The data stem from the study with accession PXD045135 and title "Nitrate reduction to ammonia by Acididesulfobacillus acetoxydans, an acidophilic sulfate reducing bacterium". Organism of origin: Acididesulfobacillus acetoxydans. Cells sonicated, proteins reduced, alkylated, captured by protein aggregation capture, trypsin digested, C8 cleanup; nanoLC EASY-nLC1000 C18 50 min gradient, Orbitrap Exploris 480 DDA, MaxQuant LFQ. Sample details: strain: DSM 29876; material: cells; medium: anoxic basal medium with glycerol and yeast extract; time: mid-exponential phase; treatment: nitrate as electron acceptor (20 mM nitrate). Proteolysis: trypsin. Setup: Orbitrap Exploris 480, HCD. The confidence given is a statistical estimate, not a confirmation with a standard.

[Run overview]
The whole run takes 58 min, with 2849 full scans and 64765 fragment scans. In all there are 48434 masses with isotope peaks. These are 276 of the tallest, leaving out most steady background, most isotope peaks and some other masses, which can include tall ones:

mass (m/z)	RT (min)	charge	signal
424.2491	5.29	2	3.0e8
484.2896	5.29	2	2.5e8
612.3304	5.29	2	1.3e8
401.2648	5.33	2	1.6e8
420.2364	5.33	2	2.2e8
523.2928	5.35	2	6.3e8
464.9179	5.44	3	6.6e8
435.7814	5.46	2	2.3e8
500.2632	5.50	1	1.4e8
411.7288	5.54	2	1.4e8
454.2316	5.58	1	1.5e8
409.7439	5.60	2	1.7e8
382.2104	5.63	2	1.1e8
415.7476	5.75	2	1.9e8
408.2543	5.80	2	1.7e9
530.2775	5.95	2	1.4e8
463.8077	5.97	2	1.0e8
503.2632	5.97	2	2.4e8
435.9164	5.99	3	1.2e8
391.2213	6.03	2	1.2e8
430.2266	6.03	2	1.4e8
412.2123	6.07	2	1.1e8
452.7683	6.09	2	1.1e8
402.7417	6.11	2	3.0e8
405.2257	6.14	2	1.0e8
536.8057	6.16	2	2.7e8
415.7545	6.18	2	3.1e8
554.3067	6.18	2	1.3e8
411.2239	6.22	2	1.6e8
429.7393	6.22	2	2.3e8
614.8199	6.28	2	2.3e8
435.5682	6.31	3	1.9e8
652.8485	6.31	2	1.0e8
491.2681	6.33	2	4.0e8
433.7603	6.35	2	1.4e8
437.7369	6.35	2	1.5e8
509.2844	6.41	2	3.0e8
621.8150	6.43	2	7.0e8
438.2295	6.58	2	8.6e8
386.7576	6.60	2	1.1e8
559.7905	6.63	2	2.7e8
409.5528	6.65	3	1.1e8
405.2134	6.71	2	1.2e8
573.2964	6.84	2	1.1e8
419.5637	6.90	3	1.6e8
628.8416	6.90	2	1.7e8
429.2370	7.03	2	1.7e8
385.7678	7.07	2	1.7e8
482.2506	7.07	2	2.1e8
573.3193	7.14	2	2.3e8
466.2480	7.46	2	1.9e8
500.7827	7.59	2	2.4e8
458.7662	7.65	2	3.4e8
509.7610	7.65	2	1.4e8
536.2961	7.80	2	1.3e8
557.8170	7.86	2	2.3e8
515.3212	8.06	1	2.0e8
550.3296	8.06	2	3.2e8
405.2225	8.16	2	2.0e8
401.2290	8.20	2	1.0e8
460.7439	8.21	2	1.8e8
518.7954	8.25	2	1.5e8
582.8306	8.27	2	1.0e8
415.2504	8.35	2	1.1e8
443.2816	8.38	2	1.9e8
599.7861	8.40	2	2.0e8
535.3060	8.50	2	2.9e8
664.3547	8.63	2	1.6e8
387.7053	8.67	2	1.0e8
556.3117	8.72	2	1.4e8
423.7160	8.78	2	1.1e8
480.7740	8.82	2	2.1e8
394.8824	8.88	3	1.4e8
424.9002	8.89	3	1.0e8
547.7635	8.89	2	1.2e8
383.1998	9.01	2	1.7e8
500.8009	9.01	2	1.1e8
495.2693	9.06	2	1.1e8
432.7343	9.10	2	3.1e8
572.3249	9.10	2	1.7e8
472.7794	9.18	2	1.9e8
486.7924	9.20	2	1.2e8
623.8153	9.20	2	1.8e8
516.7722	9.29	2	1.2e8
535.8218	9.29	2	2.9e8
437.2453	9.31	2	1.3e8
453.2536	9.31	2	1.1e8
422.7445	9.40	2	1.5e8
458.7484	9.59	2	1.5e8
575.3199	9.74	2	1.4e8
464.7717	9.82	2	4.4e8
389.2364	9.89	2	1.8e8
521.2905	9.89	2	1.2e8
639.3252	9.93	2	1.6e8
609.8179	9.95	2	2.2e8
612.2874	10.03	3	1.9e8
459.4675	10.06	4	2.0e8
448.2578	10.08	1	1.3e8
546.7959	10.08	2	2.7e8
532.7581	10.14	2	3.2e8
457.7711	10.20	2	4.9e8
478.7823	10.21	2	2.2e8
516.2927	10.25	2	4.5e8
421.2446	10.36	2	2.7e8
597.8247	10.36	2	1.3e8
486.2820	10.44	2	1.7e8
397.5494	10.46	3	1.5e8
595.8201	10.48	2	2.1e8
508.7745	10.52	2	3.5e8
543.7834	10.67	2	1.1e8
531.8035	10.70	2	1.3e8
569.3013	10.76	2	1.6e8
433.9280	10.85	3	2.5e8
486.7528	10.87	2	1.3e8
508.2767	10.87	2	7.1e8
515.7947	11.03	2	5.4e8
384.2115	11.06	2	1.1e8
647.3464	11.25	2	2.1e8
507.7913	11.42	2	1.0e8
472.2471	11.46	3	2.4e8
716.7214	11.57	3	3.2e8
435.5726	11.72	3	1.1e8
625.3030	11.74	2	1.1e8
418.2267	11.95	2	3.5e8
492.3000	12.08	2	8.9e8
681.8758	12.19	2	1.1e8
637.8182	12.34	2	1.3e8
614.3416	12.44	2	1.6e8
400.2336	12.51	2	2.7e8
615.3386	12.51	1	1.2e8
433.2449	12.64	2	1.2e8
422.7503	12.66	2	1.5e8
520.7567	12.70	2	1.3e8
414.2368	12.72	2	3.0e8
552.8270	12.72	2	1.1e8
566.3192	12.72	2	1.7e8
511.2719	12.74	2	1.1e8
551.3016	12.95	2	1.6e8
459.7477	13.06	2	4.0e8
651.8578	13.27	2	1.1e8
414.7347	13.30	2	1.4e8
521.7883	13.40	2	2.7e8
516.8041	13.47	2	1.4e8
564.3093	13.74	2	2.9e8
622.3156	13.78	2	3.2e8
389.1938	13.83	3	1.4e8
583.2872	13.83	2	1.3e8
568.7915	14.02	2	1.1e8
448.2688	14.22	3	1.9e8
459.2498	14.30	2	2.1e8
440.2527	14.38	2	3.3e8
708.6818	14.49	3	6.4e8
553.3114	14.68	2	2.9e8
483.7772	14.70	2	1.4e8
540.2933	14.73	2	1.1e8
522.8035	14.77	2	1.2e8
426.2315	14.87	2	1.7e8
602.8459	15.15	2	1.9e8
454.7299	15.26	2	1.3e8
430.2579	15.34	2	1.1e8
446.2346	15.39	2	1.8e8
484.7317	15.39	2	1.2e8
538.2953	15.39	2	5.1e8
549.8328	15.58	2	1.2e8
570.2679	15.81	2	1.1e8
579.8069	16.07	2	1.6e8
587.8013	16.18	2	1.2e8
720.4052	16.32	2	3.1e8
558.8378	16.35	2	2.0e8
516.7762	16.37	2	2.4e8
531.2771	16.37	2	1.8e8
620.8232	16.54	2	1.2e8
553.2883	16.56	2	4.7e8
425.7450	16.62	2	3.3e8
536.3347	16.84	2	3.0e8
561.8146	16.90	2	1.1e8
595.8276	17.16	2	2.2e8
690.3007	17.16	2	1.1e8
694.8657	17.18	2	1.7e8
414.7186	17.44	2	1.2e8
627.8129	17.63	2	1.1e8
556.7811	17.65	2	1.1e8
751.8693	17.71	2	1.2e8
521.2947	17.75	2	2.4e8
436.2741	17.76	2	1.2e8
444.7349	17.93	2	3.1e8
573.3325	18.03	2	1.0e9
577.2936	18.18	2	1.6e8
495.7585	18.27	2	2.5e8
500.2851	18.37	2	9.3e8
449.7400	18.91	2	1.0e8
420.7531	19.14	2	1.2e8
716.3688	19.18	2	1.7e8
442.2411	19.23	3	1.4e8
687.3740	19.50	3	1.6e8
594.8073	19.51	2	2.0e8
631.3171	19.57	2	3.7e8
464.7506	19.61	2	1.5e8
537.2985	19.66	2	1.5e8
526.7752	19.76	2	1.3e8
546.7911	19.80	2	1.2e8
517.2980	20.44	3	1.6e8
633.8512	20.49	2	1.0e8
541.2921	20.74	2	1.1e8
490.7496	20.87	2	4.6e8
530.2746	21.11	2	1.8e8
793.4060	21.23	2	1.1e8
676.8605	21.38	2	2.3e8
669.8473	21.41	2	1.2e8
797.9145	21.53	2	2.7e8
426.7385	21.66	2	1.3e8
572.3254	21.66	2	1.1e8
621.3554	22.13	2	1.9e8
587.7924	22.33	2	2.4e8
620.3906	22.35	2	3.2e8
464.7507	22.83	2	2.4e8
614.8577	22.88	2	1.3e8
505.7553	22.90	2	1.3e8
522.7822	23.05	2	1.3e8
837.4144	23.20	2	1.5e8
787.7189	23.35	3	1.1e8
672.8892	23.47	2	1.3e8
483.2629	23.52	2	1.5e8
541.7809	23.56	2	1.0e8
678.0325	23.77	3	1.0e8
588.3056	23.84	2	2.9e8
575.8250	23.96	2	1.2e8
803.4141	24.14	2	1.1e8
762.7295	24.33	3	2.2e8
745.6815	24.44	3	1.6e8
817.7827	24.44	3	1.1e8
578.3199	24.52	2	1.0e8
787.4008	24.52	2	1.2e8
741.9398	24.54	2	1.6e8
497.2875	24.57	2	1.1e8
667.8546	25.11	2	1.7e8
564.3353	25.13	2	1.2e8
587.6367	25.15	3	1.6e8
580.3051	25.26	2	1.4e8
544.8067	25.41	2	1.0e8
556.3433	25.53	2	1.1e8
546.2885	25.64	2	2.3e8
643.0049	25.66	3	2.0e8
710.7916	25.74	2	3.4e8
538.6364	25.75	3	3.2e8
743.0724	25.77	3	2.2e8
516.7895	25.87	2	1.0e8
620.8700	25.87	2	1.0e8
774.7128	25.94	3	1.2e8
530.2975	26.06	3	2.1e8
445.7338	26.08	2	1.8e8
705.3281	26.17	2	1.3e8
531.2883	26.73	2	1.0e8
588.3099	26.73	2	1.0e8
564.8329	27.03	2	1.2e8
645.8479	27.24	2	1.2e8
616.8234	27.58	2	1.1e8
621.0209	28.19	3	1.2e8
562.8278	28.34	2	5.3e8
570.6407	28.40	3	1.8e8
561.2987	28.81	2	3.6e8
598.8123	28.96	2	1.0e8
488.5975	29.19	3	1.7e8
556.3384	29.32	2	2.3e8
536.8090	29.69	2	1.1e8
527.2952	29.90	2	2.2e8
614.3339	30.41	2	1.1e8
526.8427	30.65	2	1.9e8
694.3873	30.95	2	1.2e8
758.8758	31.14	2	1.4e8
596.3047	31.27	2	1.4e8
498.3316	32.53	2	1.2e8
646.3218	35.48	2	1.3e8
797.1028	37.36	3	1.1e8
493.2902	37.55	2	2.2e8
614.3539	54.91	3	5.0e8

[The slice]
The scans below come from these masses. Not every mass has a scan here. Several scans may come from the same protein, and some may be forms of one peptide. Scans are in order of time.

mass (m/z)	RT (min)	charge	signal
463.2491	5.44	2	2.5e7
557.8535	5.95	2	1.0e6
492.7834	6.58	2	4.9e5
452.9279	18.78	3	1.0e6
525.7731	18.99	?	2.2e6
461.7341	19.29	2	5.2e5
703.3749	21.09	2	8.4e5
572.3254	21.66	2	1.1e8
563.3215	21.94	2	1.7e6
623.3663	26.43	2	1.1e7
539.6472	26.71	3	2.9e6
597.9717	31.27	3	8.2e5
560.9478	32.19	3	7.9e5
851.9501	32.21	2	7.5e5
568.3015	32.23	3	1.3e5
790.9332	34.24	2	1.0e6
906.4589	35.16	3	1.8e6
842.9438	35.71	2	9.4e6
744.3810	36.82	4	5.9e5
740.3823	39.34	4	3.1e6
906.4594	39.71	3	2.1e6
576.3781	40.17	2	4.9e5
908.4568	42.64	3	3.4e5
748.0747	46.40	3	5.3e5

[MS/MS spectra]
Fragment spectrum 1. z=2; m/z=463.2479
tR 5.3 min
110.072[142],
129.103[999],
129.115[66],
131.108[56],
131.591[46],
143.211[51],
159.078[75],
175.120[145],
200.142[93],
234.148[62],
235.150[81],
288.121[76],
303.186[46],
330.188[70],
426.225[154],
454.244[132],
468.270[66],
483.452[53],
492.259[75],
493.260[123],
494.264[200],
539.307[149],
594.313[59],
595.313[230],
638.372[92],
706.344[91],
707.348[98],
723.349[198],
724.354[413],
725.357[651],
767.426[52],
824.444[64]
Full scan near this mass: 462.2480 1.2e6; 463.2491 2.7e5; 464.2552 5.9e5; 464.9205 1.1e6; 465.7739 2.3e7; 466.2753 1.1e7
Best hit: TGEVLHNR
Confidence: confident, 99%
Fragment matches: Imm-H (110.072), Imm-R (129.115), b2 (159.078), y1 (175.120), b3 (288.121), y3 (426.225), precursor-H2O++ (454.244), y4 (539.307), y5 (638.372), y6 (767.426), y7 (824.444)

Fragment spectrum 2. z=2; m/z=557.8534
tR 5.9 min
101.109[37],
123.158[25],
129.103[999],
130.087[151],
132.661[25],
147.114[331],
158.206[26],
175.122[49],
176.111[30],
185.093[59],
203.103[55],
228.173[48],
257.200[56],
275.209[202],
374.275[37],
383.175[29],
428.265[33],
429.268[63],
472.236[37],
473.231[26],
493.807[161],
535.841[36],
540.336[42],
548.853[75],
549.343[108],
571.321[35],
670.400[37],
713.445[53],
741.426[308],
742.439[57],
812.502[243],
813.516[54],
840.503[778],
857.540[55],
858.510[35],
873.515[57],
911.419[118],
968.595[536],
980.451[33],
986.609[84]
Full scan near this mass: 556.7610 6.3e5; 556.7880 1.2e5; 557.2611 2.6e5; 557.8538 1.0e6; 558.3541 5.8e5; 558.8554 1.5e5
Best hit: TAIREVAVKK
Confidence: confident, 99%
Fragment matches: Imm-K (101.109), y1-H2O (129.103), y1-NH3 (130.087), y1 (147.114), internal-VK (228.173), y2-H2O (257.200), y2 (275.209), y3 (374.275), precursor-H2O++ (548.853), precursor-NH3++ (549.343), b5 (571.321), b6 (670.400), b7 (741.426), y7-NH3 (812.502), b8 (840.503), b9 (968.595)

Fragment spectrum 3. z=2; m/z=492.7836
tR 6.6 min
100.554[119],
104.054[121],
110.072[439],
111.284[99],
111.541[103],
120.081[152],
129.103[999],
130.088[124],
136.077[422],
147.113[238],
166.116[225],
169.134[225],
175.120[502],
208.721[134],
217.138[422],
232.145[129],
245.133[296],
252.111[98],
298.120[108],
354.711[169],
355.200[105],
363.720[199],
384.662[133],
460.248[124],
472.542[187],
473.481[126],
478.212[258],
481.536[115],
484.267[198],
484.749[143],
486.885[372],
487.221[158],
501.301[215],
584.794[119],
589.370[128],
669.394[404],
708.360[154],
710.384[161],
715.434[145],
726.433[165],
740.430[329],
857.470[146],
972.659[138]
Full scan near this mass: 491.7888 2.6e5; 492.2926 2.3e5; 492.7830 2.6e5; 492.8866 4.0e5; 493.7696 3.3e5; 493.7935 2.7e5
Best hit: LMAPAPEKK
Confidence: confident, 98%
Fragment matches: Imm-M (104.054), y1-H2O (129.103), y1-NH3 (130.088), y1 (147.113), a2 (217.138), b2 (245.133), internal-PEK (355.200), b5 (484.267), y4 (501.301), y6 (669.394), y7 (740.430)

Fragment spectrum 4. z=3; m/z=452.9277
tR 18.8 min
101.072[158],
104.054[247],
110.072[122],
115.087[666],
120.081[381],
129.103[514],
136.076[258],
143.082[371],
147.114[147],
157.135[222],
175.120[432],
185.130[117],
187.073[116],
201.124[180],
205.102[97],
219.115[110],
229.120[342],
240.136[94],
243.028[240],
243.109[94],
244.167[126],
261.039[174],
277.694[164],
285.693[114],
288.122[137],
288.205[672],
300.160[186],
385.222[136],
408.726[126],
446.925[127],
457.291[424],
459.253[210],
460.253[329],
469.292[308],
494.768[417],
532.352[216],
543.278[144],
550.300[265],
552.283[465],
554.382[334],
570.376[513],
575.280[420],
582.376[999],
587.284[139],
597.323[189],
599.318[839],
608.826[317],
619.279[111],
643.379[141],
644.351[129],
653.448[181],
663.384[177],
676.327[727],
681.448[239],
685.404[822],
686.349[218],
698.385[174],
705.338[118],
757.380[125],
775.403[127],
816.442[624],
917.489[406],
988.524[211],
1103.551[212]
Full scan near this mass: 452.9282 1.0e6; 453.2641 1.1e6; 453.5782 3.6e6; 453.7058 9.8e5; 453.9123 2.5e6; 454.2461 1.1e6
Best hit: GRVVGLVTDGDLR
Confidence: confident, 99%
Fragment matches: y1 (175.120), y2 (288.205), y3-H2O (385.222), precursor-H2O+++ (446.925), y4 (460.253), b5 (469.292), a6 (554.382), y5 (575.280), b6 (582.376), a7 (653.448), y6 (676.327), b7 (681.448), y7-H2O (757.380), y7 (775.403)
Another precursor seems to contribute: AALDATMDLGRPK, charge 3, m/z 453.58; its peaks: b2 (143.082), y1 (147.114), y2 (244.167), y4 (457.291), b6 (543.278), y5 (570.376), y6 (685.404), y7 (816.442), y8 (917.489), y9 (988.524), y10 (1103.551)

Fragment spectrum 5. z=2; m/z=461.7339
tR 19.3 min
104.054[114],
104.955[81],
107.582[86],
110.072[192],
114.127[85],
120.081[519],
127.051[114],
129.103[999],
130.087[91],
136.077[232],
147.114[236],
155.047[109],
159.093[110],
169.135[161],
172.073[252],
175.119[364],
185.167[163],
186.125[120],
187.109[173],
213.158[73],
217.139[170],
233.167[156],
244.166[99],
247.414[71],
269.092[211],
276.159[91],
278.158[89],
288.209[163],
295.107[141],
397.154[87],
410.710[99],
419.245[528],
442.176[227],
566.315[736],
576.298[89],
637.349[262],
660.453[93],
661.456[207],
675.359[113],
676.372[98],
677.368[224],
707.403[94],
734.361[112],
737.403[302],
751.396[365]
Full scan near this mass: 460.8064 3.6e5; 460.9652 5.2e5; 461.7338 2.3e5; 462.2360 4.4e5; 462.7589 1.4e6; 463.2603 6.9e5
Best hit: GNNAFMLR
Confidence: confident, 99%
Fragment matches: Imm-M (104.054), Imm-F (120.081), b2-NH3 (155.047), b2 (172.073), y1 (175.119), b3-NH3 (269.092), y3 (419.245), y4 (566.315), y5 (637.349), y6-NH3 (734.361), y6 (751.396)

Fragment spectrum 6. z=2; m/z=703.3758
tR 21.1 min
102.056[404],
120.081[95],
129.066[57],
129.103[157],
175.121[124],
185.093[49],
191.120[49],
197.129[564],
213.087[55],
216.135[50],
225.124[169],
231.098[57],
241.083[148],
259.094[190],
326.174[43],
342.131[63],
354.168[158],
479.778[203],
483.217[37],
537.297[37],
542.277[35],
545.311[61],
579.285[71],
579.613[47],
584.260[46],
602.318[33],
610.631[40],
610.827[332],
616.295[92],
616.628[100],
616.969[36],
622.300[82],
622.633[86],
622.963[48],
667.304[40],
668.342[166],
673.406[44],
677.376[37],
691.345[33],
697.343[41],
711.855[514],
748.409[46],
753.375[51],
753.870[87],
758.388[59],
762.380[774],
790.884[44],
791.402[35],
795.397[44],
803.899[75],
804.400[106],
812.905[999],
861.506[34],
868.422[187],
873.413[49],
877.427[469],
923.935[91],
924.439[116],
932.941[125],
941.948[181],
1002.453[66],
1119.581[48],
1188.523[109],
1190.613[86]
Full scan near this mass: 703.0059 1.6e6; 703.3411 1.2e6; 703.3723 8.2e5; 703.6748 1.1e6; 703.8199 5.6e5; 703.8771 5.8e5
Best hit: SKAEELASMVNVK
Confidence: fairly confident, 85%
Fragment matches: Imm-E (102.056), y1-H2O (129.103), b2 (216.135), y6 (677.376), y7 (748.409), y8 (861.506), y10 (1119.581), y11 (1190.613)

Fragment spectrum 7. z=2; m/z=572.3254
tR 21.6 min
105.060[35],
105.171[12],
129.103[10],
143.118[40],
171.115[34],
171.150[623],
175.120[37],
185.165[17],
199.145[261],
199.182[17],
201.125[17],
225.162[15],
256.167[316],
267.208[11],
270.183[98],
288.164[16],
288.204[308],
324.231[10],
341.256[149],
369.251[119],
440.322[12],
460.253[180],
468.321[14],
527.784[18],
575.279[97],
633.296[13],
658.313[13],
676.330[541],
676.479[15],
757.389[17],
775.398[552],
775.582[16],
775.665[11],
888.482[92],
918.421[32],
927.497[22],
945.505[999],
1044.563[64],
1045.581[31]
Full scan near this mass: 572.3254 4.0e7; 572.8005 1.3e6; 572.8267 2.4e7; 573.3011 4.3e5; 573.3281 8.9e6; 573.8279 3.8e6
Compared with scan 4, this peptide measures about 213.13 Da lighter. Shared peaks include that scan's y1, y2, y4, y5, y6 and y7. Moved by the same mass: that scan's b5 to 256.167 (b3 here), b6 to 369.251 (b4 here), b7 to 468.321 (b5 here).
Best hit: VVGLVTDGDLR
Confidence: confident, 99%
Fragment matches: internal-GL-CO (143.118), internal-GL (171.115), a2 (171.150), y1 (175.120), b2 (199.145), internal-VT (201.125), b3 (256.167), internal-VGL (270.183), y2 (288.204), a4 (341.256), b4 (369.251), a5 (440.322), y4 (460.253), b5 (468.321), y5 (575.279), y6-H2O (658.313), y6 (676.330), y7-H2O (757.389), y7 (775.398), y8 (888.482), y9-H2O (927.497), y9 (945.505)

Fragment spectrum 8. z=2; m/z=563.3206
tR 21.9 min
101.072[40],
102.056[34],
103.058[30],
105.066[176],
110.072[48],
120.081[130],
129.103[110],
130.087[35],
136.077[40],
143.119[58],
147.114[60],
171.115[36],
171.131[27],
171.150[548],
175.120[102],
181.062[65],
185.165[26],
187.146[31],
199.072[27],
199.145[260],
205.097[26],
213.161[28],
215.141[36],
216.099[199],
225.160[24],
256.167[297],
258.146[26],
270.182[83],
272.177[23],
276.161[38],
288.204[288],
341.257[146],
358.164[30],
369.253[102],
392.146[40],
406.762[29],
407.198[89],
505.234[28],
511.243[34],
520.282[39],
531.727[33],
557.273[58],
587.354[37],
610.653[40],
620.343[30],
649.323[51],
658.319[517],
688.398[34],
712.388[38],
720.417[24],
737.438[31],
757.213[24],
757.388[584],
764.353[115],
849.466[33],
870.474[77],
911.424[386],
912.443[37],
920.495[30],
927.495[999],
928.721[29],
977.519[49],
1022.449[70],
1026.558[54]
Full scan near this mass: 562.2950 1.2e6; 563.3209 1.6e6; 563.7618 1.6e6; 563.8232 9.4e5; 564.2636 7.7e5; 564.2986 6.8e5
Best hit: VVGLVTD[Dehydrated]GDLR
Confidence: tentative, 40%
Other possibilities: VVGLVTDGD[Dehydrated]LR (tentative, 40%)
Fragment matches for the first candidate: internal-GL-CO (143.119), internal-GL (171.115), a2 (171.150), y1 (175.120), internal-TD[Dehydrated]-H2O (181.062), internal-LV-CO (185.165), internal-TD[Dehydrated] (199.072), b2 (199.145), internal-LV (213.161), b3 (256.167), internal-VGL (270.182), y2 (288.204), a4 (341.257), b4 (369.253), y5 (557.273), y6 (658.319), y7 (757.388), y8 (870.474), y9 (927.495), y10 (1026.558)

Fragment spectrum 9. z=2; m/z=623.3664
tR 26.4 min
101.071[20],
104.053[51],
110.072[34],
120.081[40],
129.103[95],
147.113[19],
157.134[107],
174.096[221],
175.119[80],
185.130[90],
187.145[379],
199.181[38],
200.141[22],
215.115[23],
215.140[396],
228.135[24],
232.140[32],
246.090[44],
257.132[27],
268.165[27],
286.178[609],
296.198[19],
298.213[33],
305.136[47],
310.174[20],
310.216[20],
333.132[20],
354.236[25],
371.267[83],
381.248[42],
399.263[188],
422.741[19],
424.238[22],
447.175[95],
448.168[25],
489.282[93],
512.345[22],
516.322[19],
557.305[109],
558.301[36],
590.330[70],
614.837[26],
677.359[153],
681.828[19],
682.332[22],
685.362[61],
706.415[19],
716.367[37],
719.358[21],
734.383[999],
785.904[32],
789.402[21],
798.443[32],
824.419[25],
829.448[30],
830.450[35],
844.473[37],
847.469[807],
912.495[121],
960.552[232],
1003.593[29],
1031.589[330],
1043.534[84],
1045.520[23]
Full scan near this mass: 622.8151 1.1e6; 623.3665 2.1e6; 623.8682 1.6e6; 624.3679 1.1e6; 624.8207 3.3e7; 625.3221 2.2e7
Best hit: TLAILGSTGSIGR
Confidence: confident, 99%
Fragment matches: internal-LA-CO (157.134), y1 (175.119), internal-LA (185.130), a2 (187.145), y2-NH3 (215.115), b2 (215.140), y2 (232.140), b3-H2O (268.165), b3 (286.178), internal-LAI (298.213), a4 (371.267), b4-H2O (381.248), b4 (399.263), y9++ (424.238), y5 (489.282), b5 (512.345), y6 (590.330), y7 (677.359), y8-H2O (716.367), y8 (734.383), y9 (847.469), y10 (960.552), y11 (1031.589)

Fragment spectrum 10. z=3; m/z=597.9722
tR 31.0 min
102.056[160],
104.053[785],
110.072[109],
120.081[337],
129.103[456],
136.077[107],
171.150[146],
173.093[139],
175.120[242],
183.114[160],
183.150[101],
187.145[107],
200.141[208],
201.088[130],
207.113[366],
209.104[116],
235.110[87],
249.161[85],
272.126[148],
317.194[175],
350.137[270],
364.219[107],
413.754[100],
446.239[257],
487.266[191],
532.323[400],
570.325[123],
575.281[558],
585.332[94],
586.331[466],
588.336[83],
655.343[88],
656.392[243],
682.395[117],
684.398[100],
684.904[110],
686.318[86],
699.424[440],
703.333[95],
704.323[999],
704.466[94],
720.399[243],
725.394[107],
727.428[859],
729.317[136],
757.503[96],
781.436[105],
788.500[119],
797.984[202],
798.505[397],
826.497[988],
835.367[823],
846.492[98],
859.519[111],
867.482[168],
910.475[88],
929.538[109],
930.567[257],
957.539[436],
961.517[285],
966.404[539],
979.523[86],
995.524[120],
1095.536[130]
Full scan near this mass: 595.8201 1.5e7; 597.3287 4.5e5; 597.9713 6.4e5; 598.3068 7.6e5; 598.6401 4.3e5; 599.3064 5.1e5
Best hit: AFRPALAVMMEEEAAR
Confidence: confident, 99%
Fragment matches: Imm-E (102.056), Imm-M (104.053), Imm-F (120.081), internal-EA-CO (173.093), y1 (175.120), internal-EA (201.088), internal-EAA (272.126), y3 (317.194), b7++ (364.219), b8++ (413.754), y4 (446.239), y5 (575.281), b6 (656.392), y6-H2O (686.318), y6 (704.323), b7 (727.428), a8 (798.505), b8 (826.497), y7 (835.367), a9 (929.538), b9 (957.539), y8 (966.404)
Another precursor seems to contribute: SFDFIVASGPR, charge 2, m/z 598.31; its peaks: b2 (235.110), b3 (350.137), y5 (487.266), y6 (586.331), y8 (846.492), y9 (961.517)

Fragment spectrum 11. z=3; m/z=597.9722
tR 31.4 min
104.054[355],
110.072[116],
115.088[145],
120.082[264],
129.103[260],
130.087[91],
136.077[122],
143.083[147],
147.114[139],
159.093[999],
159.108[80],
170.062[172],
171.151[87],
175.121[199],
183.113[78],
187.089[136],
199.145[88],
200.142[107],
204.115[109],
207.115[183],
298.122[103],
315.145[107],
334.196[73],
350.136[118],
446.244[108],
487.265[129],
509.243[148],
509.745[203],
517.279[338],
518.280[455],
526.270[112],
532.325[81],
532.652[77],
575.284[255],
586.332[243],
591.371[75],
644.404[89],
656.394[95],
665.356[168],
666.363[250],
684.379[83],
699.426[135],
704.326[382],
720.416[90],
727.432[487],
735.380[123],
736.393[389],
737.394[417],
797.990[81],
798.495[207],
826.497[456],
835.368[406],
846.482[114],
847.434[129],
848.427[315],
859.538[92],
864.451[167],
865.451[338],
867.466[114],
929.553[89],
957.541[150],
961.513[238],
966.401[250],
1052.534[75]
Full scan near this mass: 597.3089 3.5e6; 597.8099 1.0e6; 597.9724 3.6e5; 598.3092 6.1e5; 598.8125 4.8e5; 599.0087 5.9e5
The same precursor as scan 10 and at about the same time. Shared peaks include that scan's b8, b9, y1, y4, y5, y6, y7 and y8.
Best hit: AFRPALAVMMEEEAAR
Confidence: confident, 99%
Fragment matches: Imm-M (104.054), Imm-F (120.082), y1 (175.121), y4 (446.244), y5 (575.284), b6 (656.394), y6 (704.326), b7 (727.432), b8 (826.497), y7 (835.368), a9 (929.553), b9 (957.541), y8 (966.401)
Another precursor seems to contribute: SFDFIVASGPR, charge 2, m/z 598.31; its peaks: b3 (350.136), y5 (487.265), y6 (586.332), y9 (961.513)

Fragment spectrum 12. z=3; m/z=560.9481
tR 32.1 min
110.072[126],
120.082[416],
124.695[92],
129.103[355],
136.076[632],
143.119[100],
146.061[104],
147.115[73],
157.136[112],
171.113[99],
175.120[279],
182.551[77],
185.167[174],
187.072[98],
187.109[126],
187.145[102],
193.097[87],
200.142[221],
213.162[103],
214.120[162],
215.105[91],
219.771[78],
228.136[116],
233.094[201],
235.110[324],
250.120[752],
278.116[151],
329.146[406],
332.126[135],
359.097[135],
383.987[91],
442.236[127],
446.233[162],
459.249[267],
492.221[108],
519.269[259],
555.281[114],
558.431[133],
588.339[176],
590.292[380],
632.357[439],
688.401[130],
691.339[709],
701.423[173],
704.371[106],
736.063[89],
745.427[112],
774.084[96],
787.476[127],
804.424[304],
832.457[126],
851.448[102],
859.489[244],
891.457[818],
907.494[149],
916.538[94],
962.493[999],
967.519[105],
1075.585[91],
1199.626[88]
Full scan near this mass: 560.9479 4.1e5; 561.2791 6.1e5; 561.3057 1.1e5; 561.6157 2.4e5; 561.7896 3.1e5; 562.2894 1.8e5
Best hit: NYDVNIASLTMFHR
Confidence: confident, 99%
Fragment matches: Imm-H (110.072), Imm-F (120.082), Imm-Y (136.076), y1 (175.120), internal-DV-CO (187.109), internal-NI-CO (200.142), internal-VN (214.120), internal-DV (215.105), internal-NI (228.136), a2 (250.120), b2 (278.116), internal-DVN (329.146), internal-DVNI (442.236), y7++ (446.233), y3 (459.249), y4 (590.292), y5 (691.339), y6 (804.424), y7 (891.457), y8 (962.493), y9 (1075.585)

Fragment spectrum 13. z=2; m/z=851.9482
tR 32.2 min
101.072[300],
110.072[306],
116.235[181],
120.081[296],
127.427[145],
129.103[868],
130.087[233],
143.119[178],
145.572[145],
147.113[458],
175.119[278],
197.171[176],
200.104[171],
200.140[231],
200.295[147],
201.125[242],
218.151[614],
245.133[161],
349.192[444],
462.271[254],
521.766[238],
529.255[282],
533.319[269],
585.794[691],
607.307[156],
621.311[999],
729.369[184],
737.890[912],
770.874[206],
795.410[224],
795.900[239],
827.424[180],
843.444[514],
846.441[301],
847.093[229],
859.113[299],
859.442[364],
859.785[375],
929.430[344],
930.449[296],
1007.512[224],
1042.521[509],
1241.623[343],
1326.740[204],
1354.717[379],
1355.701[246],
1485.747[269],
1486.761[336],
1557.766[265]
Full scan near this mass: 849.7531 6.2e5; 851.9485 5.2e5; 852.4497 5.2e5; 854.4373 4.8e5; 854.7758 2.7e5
Best hit: LN[Deamidated]GTRADEAIQALMAK
Confidence: confident, 99%
Fragment matches: Imm-Q (101.072), y1-H2O (129.103), y1-NH3 (130.087), y1 (147.113), internal-QA (200.104), y2-H2O (200.140), a2 (201.125), y2 (218.151), internal-LM (245.133), y3 (349.192), y4 (462.271), b10++ (521.766), y5 (533.319), b11++ (585.794), b12++ (621.311), y14-NH3++ (729.369), y14++ (737.890), y15++ (795.410), precursor-NH3++ (843.444), b9 (929.430), b10 (1042.521), b12 (1241.623), b13 (1354.717), b14 (1485.747), b14 13C (1486.761)

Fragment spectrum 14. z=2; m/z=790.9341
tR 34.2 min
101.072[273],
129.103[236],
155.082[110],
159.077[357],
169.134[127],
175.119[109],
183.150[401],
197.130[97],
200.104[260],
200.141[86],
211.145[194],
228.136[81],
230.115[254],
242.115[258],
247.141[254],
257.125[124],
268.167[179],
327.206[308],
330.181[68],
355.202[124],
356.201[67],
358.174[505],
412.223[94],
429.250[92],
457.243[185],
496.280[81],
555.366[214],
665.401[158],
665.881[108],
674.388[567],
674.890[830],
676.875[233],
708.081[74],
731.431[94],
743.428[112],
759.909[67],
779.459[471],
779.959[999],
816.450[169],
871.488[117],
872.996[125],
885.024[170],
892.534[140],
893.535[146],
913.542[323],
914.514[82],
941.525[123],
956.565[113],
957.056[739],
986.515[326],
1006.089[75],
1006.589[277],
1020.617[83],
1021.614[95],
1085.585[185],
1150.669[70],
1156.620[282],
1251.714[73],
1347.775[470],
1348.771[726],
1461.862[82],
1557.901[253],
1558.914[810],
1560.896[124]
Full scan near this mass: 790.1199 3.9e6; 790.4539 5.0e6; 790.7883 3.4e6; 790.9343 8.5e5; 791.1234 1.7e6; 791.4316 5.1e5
Best hit: DLPVAVDQGMPGLLR
Confidence: fairly confident, 90%
Fragment matches: Imm-Q (101.072), y1 (175.119), b5 (496.280), y5 (555.366), y13++ (676.875), y7 (743.428), y8 (871.488), y9 (986.515), y10 (1085.585), y11 (1156.620)

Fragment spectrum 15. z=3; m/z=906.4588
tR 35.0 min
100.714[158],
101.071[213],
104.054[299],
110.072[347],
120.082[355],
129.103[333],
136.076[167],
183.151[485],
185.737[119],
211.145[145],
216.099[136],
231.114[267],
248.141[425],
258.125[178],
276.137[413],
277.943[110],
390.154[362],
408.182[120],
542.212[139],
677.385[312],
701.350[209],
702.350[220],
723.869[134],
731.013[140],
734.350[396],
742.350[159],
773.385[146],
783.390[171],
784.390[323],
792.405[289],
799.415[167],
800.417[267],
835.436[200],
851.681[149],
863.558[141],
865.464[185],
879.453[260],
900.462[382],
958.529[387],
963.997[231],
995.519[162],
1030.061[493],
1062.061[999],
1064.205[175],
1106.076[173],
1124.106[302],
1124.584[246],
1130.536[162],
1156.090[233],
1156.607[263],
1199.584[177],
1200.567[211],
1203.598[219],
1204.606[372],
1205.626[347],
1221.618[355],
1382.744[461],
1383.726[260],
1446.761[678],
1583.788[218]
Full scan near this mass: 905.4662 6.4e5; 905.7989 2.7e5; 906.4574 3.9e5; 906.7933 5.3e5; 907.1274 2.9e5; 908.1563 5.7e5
Best hit: QFMSTPVIMVHPNDTIADTIALM[Oxidation]R
Confidence: fairly confident, 90%
Fragment matches: a1 (101.071), Imm-M (104.054), Imm-H (110.072), Imm-F (120.082), a2 (248.141), b2-H2O (258.125), b2 (276.137), b3-NH3 (390.154), internal-PVIMVH (677.385), y13++ (723.869), y14-H2O++ (783.390), y14++ (792.405), y7 (835.436), precursor-H2O+++ (900.462), y17++ (963.997), y19-CH4SO++ (1030.061), y19++ (1062.061), y21-CH4SO++ (1124.106), y21++ (1156.090), y22++ (1221.618), y14 (1583.788)

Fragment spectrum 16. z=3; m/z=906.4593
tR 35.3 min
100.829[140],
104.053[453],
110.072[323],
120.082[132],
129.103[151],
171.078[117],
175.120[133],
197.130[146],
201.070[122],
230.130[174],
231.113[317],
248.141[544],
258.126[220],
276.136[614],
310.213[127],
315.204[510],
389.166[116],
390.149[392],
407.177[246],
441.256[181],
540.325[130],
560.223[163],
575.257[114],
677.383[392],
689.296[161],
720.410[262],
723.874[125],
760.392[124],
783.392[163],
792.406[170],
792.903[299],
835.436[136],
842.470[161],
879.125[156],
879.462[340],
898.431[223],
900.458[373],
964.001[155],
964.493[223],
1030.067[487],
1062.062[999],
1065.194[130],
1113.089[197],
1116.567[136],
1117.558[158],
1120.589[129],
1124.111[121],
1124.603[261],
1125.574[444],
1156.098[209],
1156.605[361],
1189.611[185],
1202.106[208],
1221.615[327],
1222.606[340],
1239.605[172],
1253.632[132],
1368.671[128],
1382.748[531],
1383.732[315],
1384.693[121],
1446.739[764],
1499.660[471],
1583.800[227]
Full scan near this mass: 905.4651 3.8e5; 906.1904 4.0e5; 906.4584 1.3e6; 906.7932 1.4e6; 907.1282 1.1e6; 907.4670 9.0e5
Same precursor as scan 15 and at about the same time. The peaks in common include scan 15's y7, y13++, y14, y14++, y17++, y19++, y21++ and y22++.
Best hit: QFMSTPVIMVHPNDTIADTIALM[Oxidation]R
Confidence: fairly confident, 90%
Fragment matches: Imm-M (104.053), Imm-H (110.072), Imm-F (120.082), y1 (175.120), internal-PV (197.130), a2 (248.141), b2-H2O (258.126), b2 (276.136), internal-PVI (310.213), b3-H2O (389.166), b3-NH3 (390.149), b3 (407.177), internal-PVIM (441.256), internal-PVIMV (540.325), internal-PVIMVH (677.383), y6 (720.410), y13++ (723.874), y14-H2O++ (783.392), y14++ (792.406), y14++ 13C (792.903), y7 (835.436), y16-H2O++ (898.431), precursor-H2O+++ (900.458), y17++ (964.001), y19-CH4SO++ (1030.067), y19++ (1062.062), b10-H2O (1116.567), b10-NH3 (1117.558), y10 (1120.589), y21++ (1156.098), y21++ 13C (1156.605), b22-H2O++ (1189.611), y22++ (1221.615), b11-H2O (1253.632), b12 (1368.671), y13 (1446.739), y14 (1583.800)

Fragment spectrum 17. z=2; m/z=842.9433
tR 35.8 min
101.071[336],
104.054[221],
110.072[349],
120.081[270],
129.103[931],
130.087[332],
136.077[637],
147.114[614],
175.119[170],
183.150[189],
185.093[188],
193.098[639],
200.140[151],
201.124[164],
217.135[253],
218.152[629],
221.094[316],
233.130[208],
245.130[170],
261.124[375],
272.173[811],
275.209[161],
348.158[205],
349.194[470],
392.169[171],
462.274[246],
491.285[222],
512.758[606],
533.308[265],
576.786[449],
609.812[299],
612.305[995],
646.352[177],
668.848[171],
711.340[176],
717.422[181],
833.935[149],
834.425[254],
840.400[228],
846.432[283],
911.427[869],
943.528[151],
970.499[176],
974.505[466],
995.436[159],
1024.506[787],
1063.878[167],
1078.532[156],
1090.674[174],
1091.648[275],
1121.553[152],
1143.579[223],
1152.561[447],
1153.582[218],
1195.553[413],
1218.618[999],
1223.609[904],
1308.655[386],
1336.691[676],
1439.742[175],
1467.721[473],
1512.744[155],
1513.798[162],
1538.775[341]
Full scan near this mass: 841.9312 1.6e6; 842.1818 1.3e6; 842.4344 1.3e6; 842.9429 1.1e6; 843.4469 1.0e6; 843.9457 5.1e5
Compared with scan 13, the neutral mass is about 18.01 Da lighter. Shared peaks include scan 13's y1, y2, y3, y4 and y5. Shifted by that mass, divided by the ion's charge: scan 13's b9 to 911.427, b10 to 1024.506, b10++ to 512.758, b11++ to 576.786, b12 to 1223.609.
Best hit: LN[Ammonia-loss]GTRADEAIQALMAK
Confidence: tentative, 55%
Fragment matches: Imm-Q (101.071), Imm-M (104.054), y1-H2O (129.103), y1-NH3 (130.087), y1 (147.114), b2-H2O (193.098), y2-H2O (200.140), y2-NH3 (201.124), internal-LM-CO (217.135), y2 (218.152), internal-LM (245.130), y3 (349.194), y4 (462.274), b10++ (512.758), y5 (533.308), b11++ (576.786), b12++ (612.305), b13++ (668.848), b7 (711.340), precursor-H2O++ (833.935), precursor-NH3++ (834.425), b8 (840.400), b9 (911.427), b10 (1024.506), y11-NH3 (1143.579), b11 (1152.561), b12 (1223.609), b13 (1336.691), a14 (1439.742), b14 (1467.721), b15 (1538.775)

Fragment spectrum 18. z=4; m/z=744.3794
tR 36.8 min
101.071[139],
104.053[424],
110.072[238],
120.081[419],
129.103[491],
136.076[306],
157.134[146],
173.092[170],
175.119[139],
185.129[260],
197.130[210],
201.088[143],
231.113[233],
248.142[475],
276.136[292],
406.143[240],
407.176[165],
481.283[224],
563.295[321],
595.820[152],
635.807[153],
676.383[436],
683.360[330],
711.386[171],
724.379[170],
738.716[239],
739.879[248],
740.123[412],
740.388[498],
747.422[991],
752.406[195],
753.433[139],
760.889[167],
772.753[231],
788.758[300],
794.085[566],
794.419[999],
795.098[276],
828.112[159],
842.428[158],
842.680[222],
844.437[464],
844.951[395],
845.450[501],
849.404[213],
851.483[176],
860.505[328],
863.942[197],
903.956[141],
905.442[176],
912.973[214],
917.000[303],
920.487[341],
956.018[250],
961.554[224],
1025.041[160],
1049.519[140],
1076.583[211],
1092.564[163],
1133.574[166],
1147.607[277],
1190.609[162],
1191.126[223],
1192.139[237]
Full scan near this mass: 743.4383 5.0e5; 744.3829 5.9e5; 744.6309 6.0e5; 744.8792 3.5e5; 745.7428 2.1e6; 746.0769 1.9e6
Relative to scan 16, this peptide measures about 257.13 Da heavier. The peaks in common include that scan's b2 and b3. Moved by the same mass, divided by the ion's charge: scan 16's y17++ to 1092.564 (y19++ here), y19++ to 1190.609 (y21++ here).
Best hit: QFMSTPVIM[Oxidation]VHPNDTIADTIALMREK
Confidence: fairly confident, 95%
Fragment matches: a1 (101.071), Imm-M (104.053), Imm-H (110.072), Imm-F (120.081), y1-H2O (129.103), internal-IA-CO (157.134), internal-IA (185.129), internal-PV (197.130), a2 (248.142), b2 (276.136), b3 (407.176), y8++ (481.283), y4 (563.295), b11-NH3++ (635.807), y5 (676.383), precursor-H2O++++ (739.879), precursor-NH3++++ (740.123), y6 (747.422), y21+++ (794.085), y21+++ 13C (794.419), y15++ (844.437), y7 (860.505), y16-H2O++ (903.956), b16-H2O++ (905.442), y16++ (912.973), y8 (961.554), y9 (1076.583), y19++ (1092.564), y20-NH3++ (1133.574), y10 (1147.607), y21++ (1190.609)

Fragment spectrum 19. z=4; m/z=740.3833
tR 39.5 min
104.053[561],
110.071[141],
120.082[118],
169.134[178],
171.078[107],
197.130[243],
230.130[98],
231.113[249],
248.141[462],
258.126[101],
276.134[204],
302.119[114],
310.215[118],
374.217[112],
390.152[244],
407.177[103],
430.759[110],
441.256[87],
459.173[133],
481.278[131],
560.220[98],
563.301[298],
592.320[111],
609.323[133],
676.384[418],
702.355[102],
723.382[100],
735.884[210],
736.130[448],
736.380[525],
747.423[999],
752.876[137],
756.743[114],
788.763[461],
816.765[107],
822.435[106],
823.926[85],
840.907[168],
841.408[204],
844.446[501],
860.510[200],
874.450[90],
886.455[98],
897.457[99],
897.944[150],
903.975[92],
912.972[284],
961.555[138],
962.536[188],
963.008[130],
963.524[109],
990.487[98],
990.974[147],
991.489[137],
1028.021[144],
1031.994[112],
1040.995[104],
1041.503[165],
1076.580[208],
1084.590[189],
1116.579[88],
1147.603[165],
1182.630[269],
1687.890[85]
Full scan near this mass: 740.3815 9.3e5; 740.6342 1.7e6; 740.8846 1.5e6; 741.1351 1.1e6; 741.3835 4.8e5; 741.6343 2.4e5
Against scan 18, the neutral mass is about 15.98 Da lighter. The peaks in common include scan 18's y6, y7, y8, y8++, y9, y10, y15++ and y16++. Moved by the same mass, divided by the ion's charge: that scan's y19++ to 1084.590, y21++ to 1182.630, y21+++ to 788.763.
Best hit: QFMSTPVIMVHPNDTIADTIALMREK
Confidence: confident, 99%
Fragment matches: Imm-M (104.053), Imm-H (110.071), Imm-F (120.082), internal-PV-CO (169.134), internal-PV (197.130), a2 (248.141), b2-H2O (258.126), b2 (276.134), internal-PVI (310.215), y6++ (374.217), b3-NH3 (390.152), b3 (407.177), y7++ (430.759), internal-PVIM (441.256), y8++ (481.278), y4 (563.301), y5 (676.384), y19+++ (723.382), precursor-H2O++++ (735.884), precursor-NH3++++ (736.130), precursor-NH3++++ 13C (736.380), y6 (747.423), y21+++ (788.763), y22+++ (822.435), b15-H2O++ (840.907), b15-NH3++ (841.408), y15++ (844.446), y7 (860.510), b8-H2O (886.455), b16-H2O++ (897.457), b16-NH3++ (897.944), y16-H2O++ (903.975), y16++ (912.972), y8 (961.555), b18-H2O++ (990.487), b18-NH3++ (990.974), y18++ (1028.021), b19-H2O++ (1040.995), b19-NH3++ (1041.503), y9 (1076.580), y19++ (1084.590), b10-H2O (1116.579), y10 (1147.603), y21++ (1182.630), y15 (1687.890)

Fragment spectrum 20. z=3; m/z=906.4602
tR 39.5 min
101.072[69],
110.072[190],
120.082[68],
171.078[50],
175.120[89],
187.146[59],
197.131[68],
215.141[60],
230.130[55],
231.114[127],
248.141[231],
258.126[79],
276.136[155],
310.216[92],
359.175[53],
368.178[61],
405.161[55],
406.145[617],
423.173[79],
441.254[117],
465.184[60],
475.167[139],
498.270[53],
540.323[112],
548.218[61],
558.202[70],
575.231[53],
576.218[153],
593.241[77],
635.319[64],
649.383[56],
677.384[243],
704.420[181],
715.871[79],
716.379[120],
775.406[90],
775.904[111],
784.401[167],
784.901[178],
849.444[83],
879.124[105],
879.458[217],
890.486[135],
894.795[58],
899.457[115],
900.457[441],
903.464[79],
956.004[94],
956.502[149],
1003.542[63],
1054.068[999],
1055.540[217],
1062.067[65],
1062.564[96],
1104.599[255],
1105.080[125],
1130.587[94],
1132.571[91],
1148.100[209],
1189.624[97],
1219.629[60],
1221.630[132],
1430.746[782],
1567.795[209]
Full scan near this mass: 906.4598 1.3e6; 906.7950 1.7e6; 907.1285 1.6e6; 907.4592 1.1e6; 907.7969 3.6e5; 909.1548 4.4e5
Same precursor as scan 16, but 4 min later. A modification may sit on another residue here, which would move the fragments between the two sites. Shared peaks include scan 16's b2, y1 and y22++.
Best hit: QFM[Oxidation]STPVIMVHPNDTIADTIALMR
Confidence: confident, 99%
Fragment matches: a1 (101.072), Imm-H (110.072), Imm-F (120.082), y1 (175.120), internal-TI-CO (187.146), internal-PV (197.131), internal-TI (215.141), a2 (248.141), b2-H2O (258.126), b2 (276.136), internal-PVI (310.216), b3-CH4SO (359.175), internal-MVH (368.178), b3-H2O (405.161), b3-NH3 (406.145), b3 (423.173), internal-PVIM (441.254), internal-PVIMV (540.323), b5-H2O (593.241), b11-H2O++ (635.319), internal-PVIMVH (677.384), y6 (704.420), y13++ (715.871), y13++ 13C (716.379), y14-H2O++ (775.406), y14-NH3++ (775.904), y14++ (784.401), y14++ 13C (784.901), y8 (890.486), y16++ (899.457), precursor-H2O+++ (900.457), y17++ (956.004), y17++ 13C (956.502), y9 (1003.542), y19++ (1054.068), y10 (1104.599), b10-H2O (1132.571), y21++ (1148.100), y22-CH4SO++ (1189.624), y11 (1219.629), y22++ (1221.630), y13 (1430.746), y14 (1567.795)

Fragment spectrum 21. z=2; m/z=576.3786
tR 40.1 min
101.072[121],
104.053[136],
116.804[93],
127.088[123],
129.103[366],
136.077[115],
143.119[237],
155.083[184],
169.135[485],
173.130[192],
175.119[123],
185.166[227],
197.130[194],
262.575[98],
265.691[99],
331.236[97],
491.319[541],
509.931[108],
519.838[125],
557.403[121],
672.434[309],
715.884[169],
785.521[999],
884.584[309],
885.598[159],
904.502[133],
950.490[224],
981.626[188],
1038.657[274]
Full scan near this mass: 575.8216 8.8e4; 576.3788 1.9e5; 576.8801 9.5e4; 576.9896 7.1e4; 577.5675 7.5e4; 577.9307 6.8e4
Best hit: LGPVLDLLALK
Confidence: confident, 99%
Fragment matches: internal-GP-CO (127.088), y1-H2O (129.103), a2 (143.119), internal-GP (155.083), internal-PV-CO (169.135), internal-PV (197.130), y3 (331.236), y9++ (491.319), y10++ (519.838), y5 (557.403), y6 (672.434), y7 (785.521), y8 (884.584), y9 (981.626), y10 (1038.657)

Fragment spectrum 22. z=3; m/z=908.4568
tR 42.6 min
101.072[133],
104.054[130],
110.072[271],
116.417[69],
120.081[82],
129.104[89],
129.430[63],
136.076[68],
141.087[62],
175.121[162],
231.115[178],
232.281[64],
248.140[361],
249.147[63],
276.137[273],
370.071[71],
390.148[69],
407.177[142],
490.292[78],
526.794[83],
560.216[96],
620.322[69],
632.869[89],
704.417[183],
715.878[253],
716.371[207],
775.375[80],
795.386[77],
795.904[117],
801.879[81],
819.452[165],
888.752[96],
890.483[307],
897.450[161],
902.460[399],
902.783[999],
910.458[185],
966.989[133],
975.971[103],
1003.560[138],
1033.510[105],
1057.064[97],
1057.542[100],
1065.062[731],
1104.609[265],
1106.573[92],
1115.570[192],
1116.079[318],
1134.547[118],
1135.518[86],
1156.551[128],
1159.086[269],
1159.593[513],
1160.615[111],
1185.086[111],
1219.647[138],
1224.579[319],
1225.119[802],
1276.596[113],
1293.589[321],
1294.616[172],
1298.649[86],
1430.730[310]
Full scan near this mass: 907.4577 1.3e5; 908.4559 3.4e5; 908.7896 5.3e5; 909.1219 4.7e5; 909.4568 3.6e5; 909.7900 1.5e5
Best hit: none found

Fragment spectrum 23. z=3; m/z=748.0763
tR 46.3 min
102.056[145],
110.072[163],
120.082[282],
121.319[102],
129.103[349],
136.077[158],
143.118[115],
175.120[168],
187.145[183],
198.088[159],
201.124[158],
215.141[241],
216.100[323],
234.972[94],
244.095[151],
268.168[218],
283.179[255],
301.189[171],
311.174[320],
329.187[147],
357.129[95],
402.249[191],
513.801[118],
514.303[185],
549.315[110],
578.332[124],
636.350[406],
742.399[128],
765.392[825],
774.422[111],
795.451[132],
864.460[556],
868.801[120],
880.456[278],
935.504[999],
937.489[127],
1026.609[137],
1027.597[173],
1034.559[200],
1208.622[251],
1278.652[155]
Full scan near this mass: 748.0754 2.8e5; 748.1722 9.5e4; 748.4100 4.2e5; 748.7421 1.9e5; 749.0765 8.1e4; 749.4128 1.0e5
Best hit: GGTLPAVLNAANEVAVESFLNR
Confidence: fairly confident, 90%
Fragment matches: Imm-E (102.056), Imm-F (120.082), y1 (175.120), internal-TL-CO (187.145), b3-H2O (198.088), internal-TL (215.141), b3 (216.100), internal-NE (244.095), internal-PAV (268.168), a4 (301.189), b4-H2O (311.174), b4 (329.187), y3 (402.249), y4 (549.315), b7-H2O (578.332), y5 (636.350), precursor-NH3+++ (742.399), y6 (765.392), y7 (864.460), y8 (935.504), y9 (1034.559), b13 (1208.622)

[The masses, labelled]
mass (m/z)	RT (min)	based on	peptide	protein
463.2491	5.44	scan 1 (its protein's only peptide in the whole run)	TGEVLHNR	Acetoacetate metabolism regulatory protein AtoC (A0A8S0XBG2) (rests on one peptide)
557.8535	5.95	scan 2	TAIREVAVKK	CBS domain protein (A0A8S0WVR3)
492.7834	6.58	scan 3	LMAPAPEKK	polC
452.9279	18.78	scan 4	GRVVGLVTDGDLR	CBS domain protein (A0A8S0WVR3)
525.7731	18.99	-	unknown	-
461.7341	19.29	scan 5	GNNAFMLR	polC
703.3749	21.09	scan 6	SKAEELASMVNVK	ABC transporter (A0A8S0WFS6)
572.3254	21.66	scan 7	VVGLVTDGDLR	CBS domain protein (A0A8S0WVR3)
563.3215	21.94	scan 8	VVGLVTD[Dehydrated]GDLR (site uncertain)	CBS domain protein (A0A8S0WVR3)
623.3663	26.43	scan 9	TLAILGSTGSIGR	dxr
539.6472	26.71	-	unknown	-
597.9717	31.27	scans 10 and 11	AFRPALAVMMEEEAAR	dxr
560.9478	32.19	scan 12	NYDVNIASLTMFHR	CBS domain protein (A0A8S0WVR3)
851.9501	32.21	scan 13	LN[Deamidated]GTRADEAIQALMAK	CBS domain protein (A0A8S0WVR3)
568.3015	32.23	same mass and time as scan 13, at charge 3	LN[Deamidated]GTRADEAIQALMAK	CBS domain protein (A0A8S0WVR3)
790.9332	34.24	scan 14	DLPVAVDQGMPGLLR	dxr
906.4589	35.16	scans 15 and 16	QFMSTPVIMVHPNDTIADTIALM[Oxidation]R	CBS domain protein (A0A8S0WVR3)
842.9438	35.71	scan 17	LN[Ammonia-loss]GTRADEAIQALMAK (uncertain)	CBS domain protein (A0A8S0WVR3), if the peptide is right
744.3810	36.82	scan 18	QFMSTPVIM[Oxidation]VHPNDTIADTIALMREK	CBS domain protein (A0A8S0WVR3)
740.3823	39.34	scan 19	QFMSTPVIMVHPNDTIADTIALMREK	CBS domain protein (A0A8S0WVR3)
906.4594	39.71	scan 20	QFM[Oxidation]STPVIMVHPNDTIADTIALMR	CBS domain protein (A0A8S0WVR3)
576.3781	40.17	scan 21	LGPVLDLLALK	polC
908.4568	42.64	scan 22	unknown	-
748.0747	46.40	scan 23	GGTLPAVLNAANEVAVESFLNR	dxr

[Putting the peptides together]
- Scans 2, 4, 7, 8, 12, 13, 15, 16, 18, 19 and 20: 7 peptides of CBS domain protein (DEACI_0430, A0A8S0WVR3). These scans cover residues 5-30, 41-53, 75-84, 163-176 and 187-202 of its 207 residues. Scan 17 may belong here too.
- Scans 3, 5 and 21: 3 peptides of DNA polymerase III PolC-type (polC, A0A8S0VY32). These scans cover residues 24-34, 188-196 and 485-492 of its 1226 residues.
- Scans 9, 10, 11, 14 and 23: 4 peptides of 1-deoxy-D-xylulose 5-phosphate reductoisomerase (dxr, A0A8S0XZQ8). These scans cover residues 3-15, 48-63, 71-85 and 314-335 of its 382 residues.